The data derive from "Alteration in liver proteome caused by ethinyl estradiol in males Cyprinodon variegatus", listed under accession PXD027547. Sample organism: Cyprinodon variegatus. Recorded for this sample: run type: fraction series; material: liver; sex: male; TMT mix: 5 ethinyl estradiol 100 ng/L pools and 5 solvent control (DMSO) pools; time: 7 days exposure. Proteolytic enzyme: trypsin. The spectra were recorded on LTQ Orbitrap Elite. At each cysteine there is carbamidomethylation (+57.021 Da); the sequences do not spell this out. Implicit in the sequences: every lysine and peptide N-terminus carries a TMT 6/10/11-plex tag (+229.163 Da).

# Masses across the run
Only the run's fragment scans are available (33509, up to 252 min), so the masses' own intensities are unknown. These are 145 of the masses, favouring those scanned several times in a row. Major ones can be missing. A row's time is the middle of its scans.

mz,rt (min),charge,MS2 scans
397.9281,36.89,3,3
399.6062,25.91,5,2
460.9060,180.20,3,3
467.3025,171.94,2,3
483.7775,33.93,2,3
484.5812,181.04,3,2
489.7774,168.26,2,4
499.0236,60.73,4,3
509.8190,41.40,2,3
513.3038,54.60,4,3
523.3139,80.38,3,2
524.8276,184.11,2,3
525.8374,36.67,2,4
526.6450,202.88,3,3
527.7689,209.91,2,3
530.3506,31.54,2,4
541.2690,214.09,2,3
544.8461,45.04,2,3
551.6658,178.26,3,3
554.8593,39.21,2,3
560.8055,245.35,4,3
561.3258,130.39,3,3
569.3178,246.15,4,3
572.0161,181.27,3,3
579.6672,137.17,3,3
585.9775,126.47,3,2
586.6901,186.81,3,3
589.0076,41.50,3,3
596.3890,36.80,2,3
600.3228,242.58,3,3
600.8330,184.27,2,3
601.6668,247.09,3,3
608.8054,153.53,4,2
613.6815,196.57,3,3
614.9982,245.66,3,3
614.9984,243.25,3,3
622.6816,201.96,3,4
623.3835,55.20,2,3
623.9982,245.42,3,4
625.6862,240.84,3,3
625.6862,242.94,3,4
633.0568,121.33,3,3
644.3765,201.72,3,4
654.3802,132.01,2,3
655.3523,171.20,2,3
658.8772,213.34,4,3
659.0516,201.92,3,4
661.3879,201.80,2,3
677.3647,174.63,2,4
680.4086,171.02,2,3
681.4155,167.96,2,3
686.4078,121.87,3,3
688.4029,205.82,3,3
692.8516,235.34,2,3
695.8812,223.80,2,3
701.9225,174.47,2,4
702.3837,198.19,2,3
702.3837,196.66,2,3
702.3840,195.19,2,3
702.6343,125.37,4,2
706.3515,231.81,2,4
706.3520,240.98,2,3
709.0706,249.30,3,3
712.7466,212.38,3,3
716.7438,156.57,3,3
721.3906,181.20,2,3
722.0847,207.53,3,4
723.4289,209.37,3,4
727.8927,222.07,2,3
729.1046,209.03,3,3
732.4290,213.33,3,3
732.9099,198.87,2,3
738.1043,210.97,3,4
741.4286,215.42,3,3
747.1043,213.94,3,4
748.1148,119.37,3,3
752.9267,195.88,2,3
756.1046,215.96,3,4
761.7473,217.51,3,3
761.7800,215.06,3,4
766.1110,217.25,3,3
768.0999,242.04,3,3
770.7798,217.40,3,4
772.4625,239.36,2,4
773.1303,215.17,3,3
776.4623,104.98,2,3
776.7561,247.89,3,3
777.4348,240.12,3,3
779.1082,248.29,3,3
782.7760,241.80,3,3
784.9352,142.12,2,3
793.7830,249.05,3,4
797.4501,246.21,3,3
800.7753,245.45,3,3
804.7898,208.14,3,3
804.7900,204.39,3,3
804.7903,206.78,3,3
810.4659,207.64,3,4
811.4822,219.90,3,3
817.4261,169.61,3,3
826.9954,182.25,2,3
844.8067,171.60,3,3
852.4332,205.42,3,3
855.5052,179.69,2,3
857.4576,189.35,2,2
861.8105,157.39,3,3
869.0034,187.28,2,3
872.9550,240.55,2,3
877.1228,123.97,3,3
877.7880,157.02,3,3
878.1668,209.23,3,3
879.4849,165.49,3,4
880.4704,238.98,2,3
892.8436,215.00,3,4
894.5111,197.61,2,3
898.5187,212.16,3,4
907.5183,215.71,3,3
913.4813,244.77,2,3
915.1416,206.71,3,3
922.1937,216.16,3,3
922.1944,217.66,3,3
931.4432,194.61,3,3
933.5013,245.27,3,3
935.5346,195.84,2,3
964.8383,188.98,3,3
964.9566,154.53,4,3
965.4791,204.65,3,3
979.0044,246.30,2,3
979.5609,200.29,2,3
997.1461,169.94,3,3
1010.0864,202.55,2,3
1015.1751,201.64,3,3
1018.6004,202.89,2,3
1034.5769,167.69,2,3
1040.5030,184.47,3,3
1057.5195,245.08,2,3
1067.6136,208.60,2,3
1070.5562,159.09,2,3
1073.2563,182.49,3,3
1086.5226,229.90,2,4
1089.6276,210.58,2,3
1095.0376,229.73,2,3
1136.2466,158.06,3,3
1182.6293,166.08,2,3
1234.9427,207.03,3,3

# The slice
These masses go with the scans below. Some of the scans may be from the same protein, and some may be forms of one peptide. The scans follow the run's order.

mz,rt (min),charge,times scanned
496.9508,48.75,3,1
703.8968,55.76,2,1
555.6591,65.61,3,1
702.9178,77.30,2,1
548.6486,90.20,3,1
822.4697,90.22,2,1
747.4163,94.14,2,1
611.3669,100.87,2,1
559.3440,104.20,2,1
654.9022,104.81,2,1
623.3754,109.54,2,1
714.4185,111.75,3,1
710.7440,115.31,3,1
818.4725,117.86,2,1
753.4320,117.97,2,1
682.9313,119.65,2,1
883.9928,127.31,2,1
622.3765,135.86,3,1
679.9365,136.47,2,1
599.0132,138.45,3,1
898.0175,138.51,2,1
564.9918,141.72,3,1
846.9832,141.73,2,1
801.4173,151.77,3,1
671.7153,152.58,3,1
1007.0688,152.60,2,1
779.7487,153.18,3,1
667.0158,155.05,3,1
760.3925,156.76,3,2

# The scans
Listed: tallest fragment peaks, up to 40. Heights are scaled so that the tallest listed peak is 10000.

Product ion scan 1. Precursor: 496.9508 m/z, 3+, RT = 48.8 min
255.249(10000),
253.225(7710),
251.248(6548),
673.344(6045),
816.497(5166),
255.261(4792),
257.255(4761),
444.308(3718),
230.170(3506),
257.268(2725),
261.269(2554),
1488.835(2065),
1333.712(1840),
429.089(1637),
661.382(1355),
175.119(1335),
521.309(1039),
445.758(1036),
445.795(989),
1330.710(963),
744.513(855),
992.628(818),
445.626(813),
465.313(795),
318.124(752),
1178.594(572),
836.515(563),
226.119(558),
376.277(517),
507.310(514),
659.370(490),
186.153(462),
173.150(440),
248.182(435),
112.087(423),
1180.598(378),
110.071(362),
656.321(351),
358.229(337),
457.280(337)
Match: NKDPQLCR
Estimated probability: 0.75
Competing matches: other, probability 0.25
Explained peaks: 673.344 (y(5)) | 816.497 (b(3)) | 230.170 (intact tag) | 1488.835 (p) | 175.119 (y(1)) | 521.309 (b(5)^2) | 318.124 (y(2)-NH3) | 112.087 (R-NH3 immonium) | 656.321 (y(5)-NH3) | 457.280 (b(4)^2)

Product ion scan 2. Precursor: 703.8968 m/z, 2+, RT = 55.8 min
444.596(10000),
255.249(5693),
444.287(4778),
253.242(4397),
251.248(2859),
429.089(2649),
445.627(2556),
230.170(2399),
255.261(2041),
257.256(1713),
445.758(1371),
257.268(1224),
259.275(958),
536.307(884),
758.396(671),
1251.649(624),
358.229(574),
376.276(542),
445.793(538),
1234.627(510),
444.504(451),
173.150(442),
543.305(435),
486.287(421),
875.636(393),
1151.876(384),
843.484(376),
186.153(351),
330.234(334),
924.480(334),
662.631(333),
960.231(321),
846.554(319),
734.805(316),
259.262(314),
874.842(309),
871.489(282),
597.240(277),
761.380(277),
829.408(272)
Match: QQGTNICK
Estimated probability: 0.90
Explained peaks: 230.170 (intact tag) | 536.307 (y(2)) | 758.396 (b(5)) | 358.229 (b(1)) | 376.276 (y(1)) | 543.305 (b(3)) | 486.287 (b(2)) | 843.484 (a(6)) | 330.234 (a(1)) | 871.489 (b(6))

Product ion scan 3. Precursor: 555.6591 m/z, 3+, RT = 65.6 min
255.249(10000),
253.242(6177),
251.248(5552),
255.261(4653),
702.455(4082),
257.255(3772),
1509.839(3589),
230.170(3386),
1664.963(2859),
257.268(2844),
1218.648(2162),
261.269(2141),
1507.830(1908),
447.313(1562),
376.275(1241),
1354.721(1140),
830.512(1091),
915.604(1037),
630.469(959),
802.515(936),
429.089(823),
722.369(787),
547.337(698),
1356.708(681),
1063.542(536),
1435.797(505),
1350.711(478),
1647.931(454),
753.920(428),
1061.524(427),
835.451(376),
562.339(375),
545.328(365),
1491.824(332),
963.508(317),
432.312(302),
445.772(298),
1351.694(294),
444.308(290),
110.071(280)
Match: KDQLCDAK
Estimated probability: 0.99
Explained peaks: 702.455 (b(2)) | 230.170 (intact tag) | 1664.963 (p) | 1218.648 (b(6)) | 447.313 (y(2)) | 376.275 (y(1)) | 830.512 (b(3)) | 802.515 (a(3)) | 722.369 (y(4)) | 835.451 (y(5)) | 562.339 (y(3)) | 963.508 (y(6))

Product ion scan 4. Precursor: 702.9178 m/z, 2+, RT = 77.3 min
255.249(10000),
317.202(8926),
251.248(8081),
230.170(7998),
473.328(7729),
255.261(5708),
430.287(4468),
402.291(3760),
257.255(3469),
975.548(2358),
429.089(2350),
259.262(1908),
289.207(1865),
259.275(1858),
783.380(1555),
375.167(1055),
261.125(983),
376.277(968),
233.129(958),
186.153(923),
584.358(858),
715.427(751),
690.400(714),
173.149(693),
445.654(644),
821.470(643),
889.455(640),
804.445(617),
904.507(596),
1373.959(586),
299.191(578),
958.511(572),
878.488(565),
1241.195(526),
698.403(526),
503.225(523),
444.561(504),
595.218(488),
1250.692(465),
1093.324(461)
Match: SIPYNQPK
Estimated probability: 0.99
Explained peaks: 317.202 (b(1)) | 230.170 (intact tag) | 473.328 (y(2)) | 430.287 (b(2)) | 402.291 (a(2)) | 975.548 (y(6)) | 289.207 (a(1)) | 375.167 (internal PYN) | 376.277 (y(1)) | 584.358 (y(3)-NH3) | 715.427 (y(4)) | 690.400 (b(4)) | 804.445 (b(5)) | 958.511 (y(6)-NH3) | 878.488 (y(5)) | 698.403 (y(4)-NH3) | 503.225 (internal PYNQ)

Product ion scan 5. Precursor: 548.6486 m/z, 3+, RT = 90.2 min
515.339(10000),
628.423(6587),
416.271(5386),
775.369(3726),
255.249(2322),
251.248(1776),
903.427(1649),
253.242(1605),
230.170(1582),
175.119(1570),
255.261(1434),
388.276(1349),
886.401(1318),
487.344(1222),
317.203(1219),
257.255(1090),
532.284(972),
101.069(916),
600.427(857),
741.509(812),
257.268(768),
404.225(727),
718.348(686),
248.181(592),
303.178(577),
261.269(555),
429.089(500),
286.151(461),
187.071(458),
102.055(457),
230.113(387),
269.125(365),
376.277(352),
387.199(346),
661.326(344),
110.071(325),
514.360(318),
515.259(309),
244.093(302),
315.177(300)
Match: SVVLLQGGEQTQR
Estimated probability: 0.99
Explained peaks: 515.339 (b(3)) | 628.423 (b(4)) | 416.271 (b(2)) | 775.369 (y(7)) | 903.427 (y(8)) | 230.170 (intact tag) | 175.119 (y(1)) | 388.276 (a(2)) | 886.401 (y(8)-NH3) | 487.344 (a(3)) | 317.203 (b(1)) | 532.284 (y(4)) | 101.069 (Q immonium) | 600.427 (a(4)) | 741.509 (b(5)) | 404.225 (y(3)) | 718.348 (y(6)) | 303.178 (y(2)) | 286.151 (y(2)-NH3) | 187.071 (internal GE) | 102.055 (E immonium) | 230.113 (internal QT) | 387.199 (y(3)-NH3) | 661.326 (y(5)) | 515.259 (y(4)-NH3) | 244.093 (internal GGE)

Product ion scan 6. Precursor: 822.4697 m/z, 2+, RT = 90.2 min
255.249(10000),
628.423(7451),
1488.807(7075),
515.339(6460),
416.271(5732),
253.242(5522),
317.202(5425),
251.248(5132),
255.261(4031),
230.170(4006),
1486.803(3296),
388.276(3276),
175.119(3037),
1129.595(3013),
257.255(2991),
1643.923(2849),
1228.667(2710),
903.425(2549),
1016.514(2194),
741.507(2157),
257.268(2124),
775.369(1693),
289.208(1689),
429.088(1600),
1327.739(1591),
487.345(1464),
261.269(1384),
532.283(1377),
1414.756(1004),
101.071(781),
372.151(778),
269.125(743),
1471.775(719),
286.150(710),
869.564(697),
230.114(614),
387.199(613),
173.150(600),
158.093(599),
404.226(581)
The same neutral mass as scan 5, in a different charge state and at about the same time. Shared peaks include that scan's b(3), b(4), b(5), y(1), y(3), y(4), y(7) and y(8).
Match: SVVLLQGGEQTQR
Estimated probability: 0.99
Explained peaks: 628.423 (b(4)) | 515.339 (b(3)) | 416.271 (b(2)) | 317.202 (b(1)) | 230.170 (intact tag) | 388.276 (a(2)) | 175.119 (y(1)) | 1129.595 (y(10)) | 1643.923 (p) | 1228.667 (y(11)) | 903.425 (y(8)) | 1016.514 (y(9)) | 741.507 (b(5)) | 775.369 (y(7)) | 289.208 (a(1)) | 1327.739 (y(12)) | 487.345 (a(3)) | 532.283 (y(4)) | 101.071 (Q immonium) | 372.151 (internal QGGE) | 286.150 (y(2)-NH3) | 869.564 (b(6)) | 230.114 (internal QT) | 387.199 (y(3)-NH3) | 158.093 (y(1)-NH3) | 404.226 (y(3))

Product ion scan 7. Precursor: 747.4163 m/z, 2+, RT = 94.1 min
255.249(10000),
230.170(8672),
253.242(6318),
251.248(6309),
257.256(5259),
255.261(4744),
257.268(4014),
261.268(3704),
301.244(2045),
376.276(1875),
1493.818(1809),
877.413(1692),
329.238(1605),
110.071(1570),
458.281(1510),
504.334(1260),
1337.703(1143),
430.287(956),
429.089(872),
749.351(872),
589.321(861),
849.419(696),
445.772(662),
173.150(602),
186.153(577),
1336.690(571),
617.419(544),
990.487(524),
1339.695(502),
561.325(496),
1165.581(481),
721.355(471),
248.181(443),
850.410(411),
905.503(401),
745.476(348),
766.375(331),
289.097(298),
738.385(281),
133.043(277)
Match: VEMCQLQK
Estimated probability: 0.99
Explained peaks: 230.170 (intact tag) | 301.244 (a(1)) | 376.276 (y(1)) | 1493.818 (p) | 877.413 (b(5)) | 329.238 (b(1)) | 458.281 (b(2)) | 504.334 (y(2)) | 430.287 (a(2)) | 749.351 (b(4)) | 589.321 (b(3)) | 849.419 (a(5)) | 617.419 (y(3)) | 990.487 (b(6)) | 561.325 (a(3)) | 1165.581 (y(7)) | 721.355 (a(4)) | 905.503 (y(5)) | 745.476 (y(4)) | 133.043 (C(cam) immonium)

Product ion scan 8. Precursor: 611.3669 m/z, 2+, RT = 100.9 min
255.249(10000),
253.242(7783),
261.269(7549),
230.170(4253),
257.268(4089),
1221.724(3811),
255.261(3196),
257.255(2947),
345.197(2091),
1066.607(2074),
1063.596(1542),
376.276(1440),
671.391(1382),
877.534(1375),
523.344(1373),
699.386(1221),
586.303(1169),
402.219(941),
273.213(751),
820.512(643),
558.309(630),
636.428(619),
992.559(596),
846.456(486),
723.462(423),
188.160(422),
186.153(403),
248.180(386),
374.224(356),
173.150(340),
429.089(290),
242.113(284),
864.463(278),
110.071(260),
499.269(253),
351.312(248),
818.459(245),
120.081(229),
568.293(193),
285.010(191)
Match: DGTPVFK
Estimated probability: 0.60
Competing matches: DGPTVFK, probability 0.25; other, probability 0.15
The order of two neighbouring residues is in doubt.
Explained peaks under the best match: 230.170 (intact tag) | 1221.724 (p) | 345.197 (b(1)) | 376.276 (y(1)) | 671.391 (a(5)) | 877.534 (y(6)) | 523.344 (y(2)) | 699.386 (b(5)) | 402.219 (b(2)) | 820.512 (y(5)) | 846.456 (b(6)) | 374.224 (a(2)) | 818.459 (a(6)) | 120.081 (F immonium)

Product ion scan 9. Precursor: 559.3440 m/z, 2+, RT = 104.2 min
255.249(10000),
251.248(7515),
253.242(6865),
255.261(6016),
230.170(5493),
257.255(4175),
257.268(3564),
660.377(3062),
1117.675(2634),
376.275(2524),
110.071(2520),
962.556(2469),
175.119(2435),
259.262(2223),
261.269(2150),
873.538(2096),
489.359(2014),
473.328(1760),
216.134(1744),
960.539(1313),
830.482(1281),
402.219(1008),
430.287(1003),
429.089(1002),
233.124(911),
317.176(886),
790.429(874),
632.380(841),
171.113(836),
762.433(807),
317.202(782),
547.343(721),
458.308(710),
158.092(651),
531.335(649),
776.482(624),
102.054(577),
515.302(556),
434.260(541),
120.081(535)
Match: SLTELGIR
Estimated probability: 0.90
Explained peaks: 230.170 (intact tag) | 660.377 (b(4)) | 1117.675 (p) | 175.119 (y(1)) | 830.482 (b(6)) | 430.287 (b(2)) | 632.380 (a(4)) | 317.202 (b(1)) | 458.308 (y(4)) | 158.092 (y(1)-NH3) | 531.335 (b(3)) | 102.054 (E immonium)

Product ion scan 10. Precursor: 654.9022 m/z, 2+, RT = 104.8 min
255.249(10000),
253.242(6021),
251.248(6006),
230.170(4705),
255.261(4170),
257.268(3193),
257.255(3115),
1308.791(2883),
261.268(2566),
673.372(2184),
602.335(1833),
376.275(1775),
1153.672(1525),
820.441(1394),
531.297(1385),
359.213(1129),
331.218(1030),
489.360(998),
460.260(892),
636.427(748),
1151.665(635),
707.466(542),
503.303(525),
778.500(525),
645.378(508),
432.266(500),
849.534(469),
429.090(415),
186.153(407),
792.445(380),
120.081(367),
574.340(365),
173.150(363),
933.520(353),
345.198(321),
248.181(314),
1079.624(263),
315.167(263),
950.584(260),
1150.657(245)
Match: ETAAAFLK
Estimated probability: 0.99
Explained peaks: 230.170 (intact tag) | 1308.791 (p) | 673.372 (b(5)) | 602.335 (b(4)) | 376.275 (y(1)) | 820.441 (b(6)) | 531.297 (b(3)) | 359.213 (b(1)) | 331.218 (a(1)) | 489.360 (y(2)) | 460.260 (b(2)) | 636.427 (y(3)) | 707.466 (y(4)) | 503.303 (a(3)) | 778.500 (y(5)) | 645.378 (a(5)) | 432.266 (a(2)) | 849.534 (y(6)) | 792.445 (a(6)) | 120.081 (F immonium) | 574.340 (a(4)) | 933.520 (b(7)) | 315.167 (internal TAAA) | 950.584 (y(7))

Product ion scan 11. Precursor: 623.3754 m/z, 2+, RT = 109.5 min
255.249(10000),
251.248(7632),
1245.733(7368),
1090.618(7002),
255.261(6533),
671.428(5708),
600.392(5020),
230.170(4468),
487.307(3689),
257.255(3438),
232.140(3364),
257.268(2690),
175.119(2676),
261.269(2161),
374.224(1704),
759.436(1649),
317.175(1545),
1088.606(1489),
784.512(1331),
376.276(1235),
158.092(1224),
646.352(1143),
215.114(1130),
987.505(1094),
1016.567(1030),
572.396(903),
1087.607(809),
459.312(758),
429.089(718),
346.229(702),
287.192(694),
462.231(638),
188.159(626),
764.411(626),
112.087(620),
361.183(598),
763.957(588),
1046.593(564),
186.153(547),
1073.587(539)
Match: GSLLAITEGR
Estimated probability: 0.99
Explained peaks: 1245.733 (p) | 671.428 (b(5)) | 600.392 (b(4)) | 230.170 (intact tag) | 487.307 (b(3)) | 232.140 (y(2)) | 175.119 (y(1)) | 374.224 (b(2)) | 759.436 (y(7)) | 784.512 (b(6)) | 158.092 (y(1)-NH3) | 646.352 (y(6)) | 215.114 (y(2)-NH3) | 572.396 (a(4)) | 459.312 (a(3)) | 346.229 (a(2)) | 287.192 (b(1)) | 462.231 (y(4)) | 112.087 (R-NH3 immonium) | 361.183 (y(3))

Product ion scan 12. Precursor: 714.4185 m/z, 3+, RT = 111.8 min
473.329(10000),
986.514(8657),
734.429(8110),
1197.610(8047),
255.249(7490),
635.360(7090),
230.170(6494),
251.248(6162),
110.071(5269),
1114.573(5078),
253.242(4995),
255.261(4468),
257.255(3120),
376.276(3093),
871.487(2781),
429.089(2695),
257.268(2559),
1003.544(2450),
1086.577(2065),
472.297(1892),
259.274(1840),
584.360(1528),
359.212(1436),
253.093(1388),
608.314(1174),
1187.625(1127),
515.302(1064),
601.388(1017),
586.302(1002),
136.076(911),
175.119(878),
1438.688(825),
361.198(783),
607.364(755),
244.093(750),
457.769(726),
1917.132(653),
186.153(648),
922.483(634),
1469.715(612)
Match: ELYVHDQTLVLQPK
Estimated probability: 0.99
Explained peaks: 473.329 (y(2)) | 986.514 (b(6)) | 734.429 (b(4)) | 1197.610 (b(8)-H2O) | 635.360 (b(3)) | 230.170 (intact tag) | 110.071 (H immonium) | 1114.573 (b(7)) | 376.276 (y(1)) | 871.487 (b(5)) | 1086.577 (a(7)) | 472.297 (b(2)) | 584.360 (y(3)-NH3) | 359.212 (b(1)) | 253.093 (internal HD) | 608.314 (b(8)^2) | 601.388 (y(3)) | 136.076 (Y immonium) | 607.364 (a(3)) | 244.093 (internal DQ)

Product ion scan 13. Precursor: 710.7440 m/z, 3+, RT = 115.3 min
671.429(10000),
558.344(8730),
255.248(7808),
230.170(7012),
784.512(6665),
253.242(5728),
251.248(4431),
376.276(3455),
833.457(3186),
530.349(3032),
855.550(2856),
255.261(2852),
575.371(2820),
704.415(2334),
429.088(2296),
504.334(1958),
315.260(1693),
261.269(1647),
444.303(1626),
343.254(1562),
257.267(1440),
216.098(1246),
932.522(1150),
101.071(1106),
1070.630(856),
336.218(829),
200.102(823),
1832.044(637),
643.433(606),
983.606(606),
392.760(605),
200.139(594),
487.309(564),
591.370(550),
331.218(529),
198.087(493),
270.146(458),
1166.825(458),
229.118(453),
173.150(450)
Match: TNILLAQSQVEEAQK
Estimated probability: 0.98
Explained peaks: 671.429 (b(4)) | 558.344 (b(3)) | 230.170 (intact tag) | 784.512 (b(5)) | 376.276 (y(1)) | 833.457 (y(5)) | 530.349 (a(3)) | 855.550 (b(6)) | 575.371 (y(3)) | 704.415 (y(4)) | 504.334 (y(2)) | 216.098 (internal QS) | 932.522 (y(6)) | 101.071 (Q immonium) | 1070.630 (b(8)) | 200.102 (internal AQ) | 643.433 (a(4)) | 983.606 (b(7)) | 487.309 (y(2)-NH3) | 331.218 (b(1)) | 198.087 (internal QS-H2O) | 229.118 (internal VE)

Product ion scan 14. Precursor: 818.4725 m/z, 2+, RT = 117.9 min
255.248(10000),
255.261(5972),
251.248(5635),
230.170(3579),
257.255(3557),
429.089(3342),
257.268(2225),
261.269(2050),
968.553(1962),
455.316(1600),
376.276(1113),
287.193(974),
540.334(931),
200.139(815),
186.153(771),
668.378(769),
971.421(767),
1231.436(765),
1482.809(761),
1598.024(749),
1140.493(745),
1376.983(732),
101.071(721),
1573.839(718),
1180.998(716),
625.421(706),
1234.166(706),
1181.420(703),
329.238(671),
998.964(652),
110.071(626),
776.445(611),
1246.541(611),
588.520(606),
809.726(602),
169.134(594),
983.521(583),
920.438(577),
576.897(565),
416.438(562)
Match: GPVGLSIDYEK
Estimated probability: 0.90
Explained peaks: 230.170 (intact tag) | 968.553 (b(8)) | 455.316 (a(3)) | 376.276 (y(1)) | 287.193 (b(1)) | 540.334 (b(4)) | 668.378 (y(3)) | 983.521 (y(6))

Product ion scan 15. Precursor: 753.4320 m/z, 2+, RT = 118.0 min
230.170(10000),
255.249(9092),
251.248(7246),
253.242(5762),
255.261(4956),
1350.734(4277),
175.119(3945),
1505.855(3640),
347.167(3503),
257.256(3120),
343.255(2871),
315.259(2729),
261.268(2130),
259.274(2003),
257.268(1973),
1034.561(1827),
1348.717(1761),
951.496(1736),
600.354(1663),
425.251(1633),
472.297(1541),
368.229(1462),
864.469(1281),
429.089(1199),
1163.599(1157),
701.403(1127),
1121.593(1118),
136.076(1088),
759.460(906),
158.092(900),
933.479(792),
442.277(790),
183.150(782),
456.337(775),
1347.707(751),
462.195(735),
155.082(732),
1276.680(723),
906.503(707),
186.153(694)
Match: LEQTYSLGPLR
Estimated probability: 0.99
Explained peaks: 230.170 (intact tag) | 175.119 (y(1)) | 1505.855 (p) | 343.255 (b(1)) | 315.259 (a(1)) | 1034.561 (y(9)) | 951.496 (b(6)) | 600.354 (b(3)) | 425.251 (y(4)-NH3) | 472.297 (b(2)) | 368.229 (y(3)-NH3) | 864.469 (b(5)) | 1163.599 (y(10)) | 701.403 (b(4)) | 1121.593 (b(8)) | 136.076 (Y immonium) | 158.092 (y(1)-NH3) | 933.479 (b(6)-H2O) | 442.277 (y(4)) | 906.503 (y(8))

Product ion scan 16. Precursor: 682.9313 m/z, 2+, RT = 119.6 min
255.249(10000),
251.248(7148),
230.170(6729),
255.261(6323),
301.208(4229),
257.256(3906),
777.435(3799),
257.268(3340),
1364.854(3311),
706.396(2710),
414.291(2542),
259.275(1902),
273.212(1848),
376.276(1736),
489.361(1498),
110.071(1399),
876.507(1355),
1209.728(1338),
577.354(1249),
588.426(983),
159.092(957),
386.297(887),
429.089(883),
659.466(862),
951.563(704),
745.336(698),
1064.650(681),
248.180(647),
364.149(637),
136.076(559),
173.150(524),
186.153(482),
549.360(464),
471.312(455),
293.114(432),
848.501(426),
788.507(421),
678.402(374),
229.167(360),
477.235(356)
Match: AIYEAVLK
Estimated probability: 0.99
Explained peaks: 230.170 (intact tag) | 301.208 (b(1)) | 777.435 (b(5)) | 1364.854 (p) | 706.396 (b(4)) | 414.291 (b(2)) | 273.212 (a(1)) | 376.276 (y(1)) | 489.361 (y(2)) | 876.507 (b(6)) | 577.354 (b(3)) | 588.426 (y(3)) | 386.297 (a(2)) | 659.466 (y(4)) | 951.563 (y(6)) | 1064.650 (y(7)) | 364.149 (internal YEA) | 136.076 (Y immonium) | 549.360 (a(3)) | 788.507 (y(5)) | 678.402 (a(4)) | 477.235 (internal IYEA)

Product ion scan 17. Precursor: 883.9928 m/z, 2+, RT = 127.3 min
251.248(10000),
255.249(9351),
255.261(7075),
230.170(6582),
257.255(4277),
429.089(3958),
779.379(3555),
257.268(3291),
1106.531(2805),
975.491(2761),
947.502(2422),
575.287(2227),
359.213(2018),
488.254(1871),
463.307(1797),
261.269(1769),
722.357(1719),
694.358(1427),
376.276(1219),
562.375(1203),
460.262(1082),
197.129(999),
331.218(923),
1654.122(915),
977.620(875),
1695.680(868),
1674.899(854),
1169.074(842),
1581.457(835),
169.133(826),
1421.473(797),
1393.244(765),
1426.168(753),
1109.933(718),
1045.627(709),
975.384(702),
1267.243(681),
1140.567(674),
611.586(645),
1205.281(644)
Match: EESFGPVMVVSK
Estimated probability: 0.99
Explained peaks: 230.170 (intact tag) | 779.379 (b(5)) | 1106.531 (b(8)) | 975.491 (b(7)) | 947.502 (a(7)) | 575.287 (b(3)) | 359.213 (b(1)) | 488.254 (b(2)) | 463.307 (y(2)) | 722.357 (b(4)) | 694.358 (a(4)) | 376.276 (y(1)) | 562.375 (y(3)) | 460.262 (a(2)) | 331.218 (a(1)) | 1045.627 (y(8))

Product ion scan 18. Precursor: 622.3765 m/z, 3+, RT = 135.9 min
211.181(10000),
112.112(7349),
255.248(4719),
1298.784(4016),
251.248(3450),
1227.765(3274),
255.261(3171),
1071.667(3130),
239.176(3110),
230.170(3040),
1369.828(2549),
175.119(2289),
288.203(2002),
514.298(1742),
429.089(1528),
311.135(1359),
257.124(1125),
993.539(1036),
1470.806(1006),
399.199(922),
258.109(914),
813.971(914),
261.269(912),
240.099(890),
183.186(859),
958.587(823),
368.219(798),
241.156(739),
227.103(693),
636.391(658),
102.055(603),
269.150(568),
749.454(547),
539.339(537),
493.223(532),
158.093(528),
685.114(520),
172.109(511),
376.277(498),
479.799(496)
Match: DFTVTISPKEIR picked at isotope +1
Estimated probability: 0.60
Competing matches: other, probability 0.40
Explained peaks: 1071.667 (y(7)) | 230.170 (intact tag) | 175.119 (y(1)) | 288.203 (y(2)) | 993.539 (b(7)) | 958.587 (y(6)) | 636.391 (y(9)^2) | 102.055 (E immonium) | 158.093 (y(1)-NH3) | 479.799 (y(6)^2)

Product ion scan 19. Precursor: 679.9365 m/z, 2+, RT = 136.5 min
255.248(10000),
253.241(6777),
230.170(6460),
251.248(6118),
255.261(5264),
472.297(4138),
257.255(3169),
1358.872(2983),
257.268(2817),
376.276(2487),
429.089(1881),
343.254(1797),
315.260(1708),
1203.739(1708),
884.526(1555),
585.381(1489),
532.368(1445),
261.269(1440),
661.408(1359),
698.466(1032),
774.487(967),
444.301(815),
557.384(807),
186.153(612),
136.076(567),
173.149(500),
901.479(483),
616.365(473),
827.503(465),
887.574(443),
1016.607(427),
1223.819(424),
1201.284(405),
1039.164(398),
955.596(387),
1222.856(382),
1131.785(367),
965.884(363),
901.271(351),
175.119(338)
Match: LEILEGVK
Estimated probability: 0.99
Explained peaks: 230.170 (intact tag) | 472.297 (b(2)) | 1358.872 (p) | 376.276 (y(1)) | 343.254 (b(1)) | 315.260 (a(1)) | 884.526 (b(6)) | 585.381 (b(3)) | 532.368 (y(3)) | 661.408 (y(4)) | 698.466 (b(4)) | 774.487 (y(5)) | 444.301 (a(2)) | 557.384 (a(3)) | 827.503 (b(5)) | 887.574 (y(6))

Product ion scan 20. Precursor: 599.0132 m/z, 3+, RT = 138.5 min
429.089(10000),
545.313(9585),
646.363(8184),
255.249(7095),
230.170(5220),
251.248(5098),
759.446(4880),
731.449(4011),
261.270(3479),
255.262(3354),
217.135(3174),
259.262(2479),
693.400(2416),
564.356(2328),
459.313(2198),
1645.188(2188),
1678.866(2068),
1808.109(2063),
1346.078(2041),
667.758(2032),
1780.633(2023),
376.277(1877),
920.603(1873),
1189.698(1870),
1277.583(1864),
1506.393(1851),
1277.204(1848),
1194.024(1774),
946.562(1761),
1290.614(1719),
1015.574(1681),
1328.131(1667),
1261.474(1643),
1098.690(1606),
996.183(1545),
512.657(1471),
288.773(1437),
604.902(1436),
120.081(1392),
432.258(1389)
Match: SLDTIVPFESTK
Estimated probability: 0.99
Explained peaks: 545.313 (b(3)) | 646.363 (b(4)) | 230.170 (intact tag) | 759.446 (b(5)) | 731.449 (a(5)) | 693.400 (y(4)) | 564.356 (y(3)) | 459.313 (y(2)-H2O) | 376.277 (y(1)) | 120.081 (F immonium)

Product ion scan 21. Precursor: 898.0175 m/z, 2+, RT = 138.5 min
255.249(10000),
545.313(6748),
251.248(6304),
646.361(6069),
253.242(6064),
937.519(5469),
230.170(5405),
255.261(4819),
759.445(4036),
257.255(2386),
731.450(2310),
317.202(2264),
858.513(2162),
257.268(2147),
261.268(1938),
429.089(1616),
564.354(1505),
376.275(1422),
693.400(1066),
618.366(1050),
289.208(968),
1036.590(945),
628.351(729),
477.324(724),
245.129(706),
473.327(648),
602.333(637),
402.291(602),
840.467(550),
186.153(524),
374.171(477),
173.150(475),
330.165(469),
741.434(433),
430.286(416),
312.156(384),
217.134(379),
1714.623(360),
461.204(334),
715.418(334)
The same neutral mass as scan 20, in a different charge state and at about the same time. Recurring here: that scan's b(3), b(4), b(5), y(1), y(3) and y(4).
Match: SLDTIVPFESTK
Estimated probability: 0.99
Explained peaks: 545.313 (b(3)) | 646.361 (b(4)) | 937.519 (y(6)) | 230.170 (intact tag) | 759.445 (b(5)) | 731.450 (a(5)) | 317.202 (b(1)) | 858.513 (b(6)) | 564.354 (y(3)) | 376.275 (y(1)) | 693.400 (y(4)) | 618.366 (a(4)) | 289.208 (a(1)) | 1036.590 (y(7)) | 628.351 (b(4)-H2O) | 477.324 (y(2)) | 245.129 (internal PF) | 402.291 (a(2)) | 840.467 (y(5)) | 374.171 (internal PFE) | 330.165 (internal LDT) | 741.434 (b(5)-H2O) | 430.286 (b(2)) | 312.156 (internal LDT-H2O) | 217.134 (internal PF-CO) | 461.204 (internal PFES)

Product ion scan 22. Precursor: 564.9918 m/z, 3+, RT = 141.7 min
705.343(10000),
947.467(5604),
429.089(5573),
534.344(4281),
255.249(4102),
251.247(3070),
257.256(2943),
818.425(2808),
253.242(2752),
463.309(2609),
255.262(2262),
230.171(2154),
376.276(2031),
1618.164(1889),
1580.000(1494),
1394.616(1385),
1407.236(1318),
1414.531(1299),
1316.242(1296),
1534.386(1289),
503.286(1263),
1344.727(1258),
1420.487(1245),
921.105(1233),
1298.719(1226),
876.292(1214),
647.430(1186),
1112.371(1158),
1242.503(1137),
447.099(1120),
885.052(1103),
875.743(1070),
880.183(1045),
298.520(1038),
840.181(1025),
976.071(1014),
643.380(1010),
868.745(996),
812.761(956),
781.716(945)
Match: ICSDLEVLASK
Estimated probability: 0.99
Explained peaks: 705.343 (b(4)) | 947.467 (b(6)) | 534.344 (y(3)) | 818.425 (b(5)) | 463.309 (y(2)) | 230.171 (intact tag) | 376.276 (y(1)) | 503.286 (b(2)) | 647.430 (y(4))

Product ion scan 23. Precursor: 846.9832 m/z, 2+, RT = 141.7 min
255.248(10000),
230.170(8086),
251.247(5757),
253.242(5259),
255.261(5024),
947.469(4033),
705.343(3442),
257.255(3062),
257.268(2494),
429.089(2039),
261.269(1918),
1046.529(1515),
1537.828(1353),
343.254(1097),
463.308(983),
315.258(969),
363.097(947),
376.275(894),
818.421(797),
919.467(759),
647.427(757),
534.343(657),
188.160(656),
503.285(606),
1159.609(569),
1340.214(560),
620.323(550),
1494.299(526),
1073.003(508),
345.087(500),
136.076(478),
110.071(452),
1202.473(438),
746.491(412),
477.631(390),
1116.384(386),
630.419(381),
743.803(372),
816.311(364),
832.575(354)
Same neutral mass as scan 22, at another charge and at about the same time. The peaks in common include scan 22's b(2), b(4), b(5), b(6), y(1), y(2), y(3) and y(4).
Match: ICSDLEVLASK
Estimated probability: 0.99
Explained peaks: 230.170 (intact tag) | 947.469 (b(6)) | 705.343 (b(4)) | 1046.529 (b(7)) | 343.254 (b(1)) | 463.308 (y(2)) | 315.258 (a(1)) | 363.097 (internal CSD) | 376.275 (y(1)) | 818.421 (b(5)) | 919.467 (a(6)) | 647.427 (y(4)) | 534.343 (y(3)) | 503.285 (b(2)) | 1159.609 (b(8)) | 345.087 (internal CSD-H2O) | 746.491 (y(5))

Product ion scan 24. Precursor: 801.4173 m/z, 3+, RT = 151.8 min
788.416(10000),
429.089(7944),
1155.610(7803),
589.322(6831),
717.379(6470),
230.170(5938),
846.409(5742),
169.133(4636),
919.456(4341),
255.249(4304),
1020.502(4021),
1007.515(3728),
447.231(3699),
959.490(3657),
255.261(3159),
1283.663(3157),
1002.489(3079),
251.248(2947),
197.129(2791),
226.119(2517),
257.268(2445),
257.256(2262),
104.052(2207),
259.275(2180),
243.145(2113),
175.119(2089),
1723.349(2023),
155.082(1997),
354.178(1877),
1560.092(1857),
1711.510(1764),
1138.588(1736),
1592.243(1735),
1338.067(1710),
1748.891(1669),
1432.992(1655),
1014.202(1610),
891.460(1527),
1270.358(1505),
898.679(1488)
Match: IMDQAMTVGAPVIGLNDSGGAR
Estimated probability: 0.99
Explained peaks: 788.416 (b(5)) | 1155.610 (y(12)) | 589.322 (b(3)) | 717.379 (b(4)) | 230.170 (intact tag) | 846.409 (y(9)) | 169.133 (internal PV-CO) | 919.456 (b(6)) | 1020.502 (b(7)) | 447.231 (y(5)) | 959.490 (y(10)) | 1283.663 (y(14)) | 1002.489 (b(7)-H2O) | 197.129 (internal PV) | 226.119 (internal GAP) | 104.052 (M immonium) | 175.119 (y(1)) | 1138.588 (y(12)-NH3) | 891.460 (a(6))

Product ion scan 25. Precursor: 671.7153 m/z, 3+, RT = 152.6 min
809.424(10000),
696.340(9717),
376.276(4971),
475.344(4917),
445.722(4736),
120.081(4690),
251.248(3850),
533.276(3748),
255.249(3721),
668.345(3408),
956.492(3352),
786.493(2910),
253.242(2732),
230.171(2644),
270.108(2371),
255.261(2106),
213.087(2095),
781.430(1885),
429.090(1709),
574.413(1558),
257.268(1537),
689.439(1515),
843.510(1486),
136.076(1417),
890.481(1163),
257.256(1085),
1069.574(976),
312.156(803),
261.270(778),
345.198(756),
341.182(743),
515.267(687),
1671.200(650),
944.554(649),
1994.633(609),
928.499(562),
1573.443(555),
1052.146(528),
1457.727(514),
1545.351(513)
Match: DTSYLFITGPDVVK
Estimated probability: 0.99
Explained peaks: 809.424 (b(5)) | 696.340 (b(4)) | 376.276 (y(1)) | 475.344 (y(2)) | 120.081 (F immonium) | 533.276 (b(3)) | 668.345 (a(4)) | 956.492 (b(6)) | 786.493 (y(5)) | 230.171 (intact tag) | 270.108 (internal GPD) | 213.087 (internal PD) | 781.430 (a(5)) | 574.413 (y(3)) | 689.439 (y(4)) | 843.510 (y(6)) | 136.076 (Y immonium) | 1069.574 (b(7)) | 312.156 (internal PDV) | 345.198 (b(1)) | 515.267 (b(3)-H2O) | 944.554 (y(7)) | 928.499 (a(6))

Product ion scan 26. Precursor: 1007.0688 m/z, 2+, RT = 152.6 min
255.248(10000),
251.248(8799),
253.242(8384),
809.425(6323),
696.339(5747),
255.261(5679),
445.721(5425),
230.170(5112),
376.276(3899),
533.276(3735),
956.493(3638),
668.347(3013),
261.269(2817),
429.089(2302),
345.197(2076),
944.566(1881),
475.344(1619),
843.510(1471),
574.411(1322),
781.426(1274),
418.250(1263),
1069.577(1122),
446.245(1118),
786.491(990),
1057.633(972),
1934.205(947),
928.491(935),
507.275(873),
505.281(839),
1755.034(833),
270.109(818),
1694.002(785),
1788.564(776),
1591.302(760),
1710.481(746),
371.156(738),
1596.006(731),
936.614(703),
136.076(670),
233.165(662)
The same neutral mass as scan 25, at another charge and at about the same time. The peaks in common include scan 25's b(6), b(7), y(1), y(2), y(3), y(5), y(6) and y(7).
Match: DTSYLFITGPDVVK
Estimated probability: 0.99
Explained peaks: 809.425 (b(5)) | 696.339 (b(4)) | 230.170 (intact tag) | 376.276 (y(1)) | 533.276 (b(3)) | 956.493 (b(6)) | 668.347 (a(4)) | 345.197 (b(1)) | 944.566 (y(7)) | 475.344 (y(2)) | 843.510 (y(6)) | 574.411 (y(3)) | 781.426 (a(5)) | 418.250 (a(2)) | 1069.577 (b(7)) | 446.245 (b(2)) | 786.491 (y(5)) | 928.491 (a(6)) | 505.281 (a(3)) | 270.109 (internal GPD) | 371.156 (internal TGPD) | 136.076 (Y immonium)

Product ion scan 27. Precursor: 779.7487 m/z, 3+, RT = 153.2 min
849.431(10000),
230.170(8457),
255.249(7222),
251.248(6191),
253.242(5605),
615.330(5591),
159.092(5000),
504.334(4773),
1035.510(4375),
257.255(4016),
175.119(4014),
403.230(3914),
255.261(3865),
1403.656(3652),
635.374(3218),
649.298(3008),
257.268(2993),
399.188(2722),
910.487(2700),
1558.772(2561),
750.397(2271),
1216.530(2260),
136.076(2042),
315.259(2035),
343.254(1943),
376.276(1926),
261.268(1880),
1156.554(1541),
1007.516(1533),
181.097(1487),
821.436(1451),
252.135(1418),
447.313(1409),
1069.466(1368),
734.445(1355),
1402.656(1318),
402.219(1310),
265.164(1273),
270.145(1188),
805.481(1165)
Match: GDVNYAWPTAEVAVMGAK
Estimated probability: 0.99
Explained peaks: 849.431 (b(6)) | 230.170 (intact tag) | 615.330 (b(4)) | 159.092 (W immonium) | 504.334 (y(3)) | 1035.510 (b(7)) | 635.374 (y(4)) | 399.188 (internal PTAE) | 136.076 (Y immonium) | 376.276 (y(1)) | 1007.516 (a(7)) | 821.436 (a(6)) | 252.135 (internal PTA-H2O) | 447.313 (y(2)) | 734.445 (y(5)) | 402.219 (b(2)) | 270.145 (internal PTA) | 805.481 (y(6))
Probable co-eluting peptide: LFGFTDMDVER [z=2] - 175.119 (y(1)) | 403.230 (y(3)) | 649.298 (y(5)) | 910.487 (b(6)) | 1069.466 (y(9)) | 1156.554 (b(8)) | 1216.530 (y(10))

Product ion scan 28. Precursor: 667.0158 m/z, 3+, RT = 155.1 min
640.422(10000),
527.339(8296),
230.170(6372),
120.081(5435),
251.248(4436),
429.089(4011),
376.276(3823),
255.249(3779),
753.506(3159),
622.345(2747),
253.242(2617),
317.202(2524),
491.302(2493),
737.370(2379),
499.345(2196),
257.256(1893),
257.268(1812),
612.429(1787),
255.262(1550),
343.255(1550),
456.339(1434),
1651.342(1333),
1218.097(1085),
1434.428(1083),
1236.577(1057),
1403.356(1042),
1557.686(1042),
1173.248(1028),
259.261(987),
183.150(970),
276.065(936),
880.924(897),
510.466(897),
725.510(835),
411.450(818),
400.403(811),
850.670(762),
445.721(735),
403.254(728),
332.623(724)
Match: SPLIIFSDCDMDK
Estimated probability: 0.99
Explained peaks: 640.422 (b(4)) | 527.339 (b(3)) | 230.170 (intact tag) | 120.081 (F immonium) | 376.276 (y(1)) | 753.506 (b(5)) | 622.345 (y(3)) | 317.202 (b(1)) | 491.302 (y(2)) | 737.370 (y(4)) | 499.345 (a(3)) | 612.429 (a(4)) | 276.065 (internal DC) | 725.510 (a(5))

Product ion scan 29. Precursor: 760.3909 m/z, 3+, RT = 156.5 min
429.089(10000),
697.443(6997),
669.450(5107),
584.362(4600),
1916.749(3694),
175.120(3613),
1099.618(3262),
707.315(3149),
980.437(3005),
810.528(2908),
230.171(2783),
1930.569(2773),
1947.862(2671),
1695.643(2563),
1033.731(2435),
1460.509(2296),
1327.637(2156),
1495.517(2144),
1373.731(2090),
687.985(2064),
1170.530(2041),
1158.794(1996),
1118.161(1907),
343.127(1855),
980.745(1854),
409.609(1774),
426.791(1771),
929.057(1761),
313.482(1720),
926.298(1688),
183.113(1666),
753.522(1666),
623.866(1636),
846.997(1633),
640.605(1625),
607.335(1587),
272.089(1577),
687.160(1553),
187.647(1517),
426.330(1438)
Match: IGPSILSSDLSCLGSECVR
Estimated probability: 0.90
Explained peaks: 697.443 (b(5)) | 669.450 (a(5)) | 584.362 (b(4)) | 175.120 (y(1)) | 1099.618 (b(9)) | 707.315 (y(6)) | 980.437 (y(8)) | 810.528 (b(6)) | 230.171 (intact tag)

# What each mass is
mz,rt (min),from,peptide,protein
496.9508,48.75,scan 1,NKDPQLCR (uncertain),"Nuclear protein localization protein 4 homolog (A0A3Q2DFR7), if the peptide is right"
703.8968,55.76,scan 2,QQGTNICK,Low density lipoprotein receptor-related protein 1Ab (A0A3Q2CY79)
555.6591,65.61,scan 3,KDQLCDAK,DNA topoisomerase I (A0A3Q2C6M7)
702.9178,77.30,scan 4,SIPYNQPK,Sialidase-1 (A0A3Q2CAQ5)
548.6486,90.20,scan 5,SVVLLQGGEQTQR,Xaa-Pro dipeptidase (A0A3Q2CCY3)
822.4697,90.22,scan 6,SVVLLQGGEQTQR,Xaa-Pro dipeptidase (A0A3Q2CCY3)
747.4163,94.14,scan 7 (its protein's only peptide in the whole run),VEMCQLQK,"ATP-binding cassette, sub-family D (ALD), member 2 (A0A3Q2DLC0) (rests on one peptide)"
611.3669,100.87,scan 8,DGTPVFK (uncertain),"10-formyltetrahydrofolate dehydrogenase (A0A3Q2EJ96), if the peptide is right"
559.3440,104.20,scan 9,SLTELGIR,Cordon-bleu WH2 repeat protein (A0A3Q2DIW2)
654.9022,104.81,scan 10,ETAAAFLK,Nuclear protein localization protein 4 homolog (A0A3Q2DFR7)
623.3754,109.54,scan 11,GSLLAITEGR,Sialidase-1 (A0A3Q2CAQ5)
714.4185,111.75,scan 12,ELYVHDQTLVLQPK,Cordon-bleu WH2 repeat protein (A0A3Q2DIW2)
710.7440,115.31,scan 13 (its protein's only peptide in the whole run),TNILLAQSQVEEAQK,Direct IAP-binding protein with low pI (A0A3Q2CVS6) (rests on one peptide)
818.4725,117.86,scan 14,GPVGLSIDYEK,Low density lipoprotein receptor-related protein 1Ab (A0A3Q2CY79)
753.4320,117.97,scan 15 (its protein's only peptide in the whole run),LEQTYSLGPLR,Alpha-mannosidase (A0A3Q2DUN3) (rests on one peptide)
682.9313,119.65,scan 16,AIYEAVLK,Xaa-Pro dipeptidase (A0A3Q2CCY3)
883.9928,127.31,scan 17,EESFGPVMVVSK,10-formyltetrahydrofolate dehydrogenase (A0A3Q2EJ96)
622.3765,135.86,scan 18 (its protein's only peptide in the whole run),DFTVTISPKEIR picked at isotope +1 (uncertain),"Alpha-mannosidase (A0A3Q2DUN3), if the peptide is right (rests on one peptide)"
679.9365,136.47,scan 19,LEILEGVK,Low density lipoprotein receptor-related protein 1Ab (A0A3Q2CY79)
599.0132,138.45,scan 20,SLDTIVPFESTK,"Propionyl-CoA carboxylase beta chain, mitochondrial (A0A3Q2DBE6)"
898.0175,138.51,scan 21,SLDTIVPFESTK,"Propionyl-CoA carboxylase beta chain, mitochondrial (A0A3Q2DBE6)"
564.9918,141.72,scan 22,ICSDLEVLASK,"Propionyl-CoA carboxylase beta chain, mitochondrial (A0A3Q2DBE6)"
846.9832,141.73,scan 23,ICSDLEVLASK,"Propionyl-CoA carboxylase beta chain, mitochondrial (A0A3Q2DBE6)"
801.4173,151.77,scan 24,IMDQAMTVGAPVIGLNDSGGAR,"Propionyl-CoA carboxylase beta chain, mitochondrial (A0A3Q2DBE6)"
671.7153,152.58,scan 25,DTSYLFITGPDVVK,"Propionyl-CoA carboxylase beta chain, mitochondrial (A0A3Q2DBE6)"
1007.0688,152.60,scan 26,DTSYLFITGPDVVK,"Propionyl-CoA carboxylase beta chain, mitochondrial (A0A3Q2DBE6)"
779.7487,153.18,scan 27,GDVNYAWPTAEVAVMGAK,"Propionyl-CoA carboxylase beta chain, mitochondrial (A0A3Q2DBE6)"
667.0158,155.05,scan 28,SPLIIFSDCDMDK,10-formyltetrahydrofolate dehydrogenase (A0A3Q2EJ96)
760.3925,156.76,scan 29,IGPSILSSDLSCLGSECVR,Ribulose-phosphate 3-epimerase (A0A3Q2DRM6)

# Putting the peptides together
- Scans 2, 14 and 19: 3 peptides of Low density lipoprotein receptor-related protein 1Ab (A0A3Q2CY79). These scans cover residues 1678-1688, 1711-1718 and 2086-2093 of its 4441 residues.
- Scans 4 and 11: 2 peptides of Sialidase-1 (A0A3Q2CAQ5). These scans cover residues 63-72 and 223-230 of its 387 residues.
- Scans 5, 6 and 16: 2 peptides of Xaa-Pro dipeptidase (A0A3Q2CCY3). These scans cover residues 55-67 and 315-322 of its 500 residues.
- Scans 9 and 12: 2 peptides of Cordon-bleu WH2 repeat protein (A0A3Q2DIW2). These scans cover residues 212-233 of its 1515 residues.
- Scans 17 and 28: 2 peptides of 10-formyltetrahydrofolate dehydrogenase (A0A3Q2EJ96). These scans cover residues 700-712 and 825-836 of its 924 residues. Scan 8 may belong here too.
- Scans 20, 21, 22, 23, 24, 25, 26 and 27: 5 peptides of Propionyl-CoA carboxylase beta chain, mitochondrial (A0A3Q2DBE6). These scans cover residues 165-186, 240-253, 322-333, 470-487 and 536-546 of its 560 residues.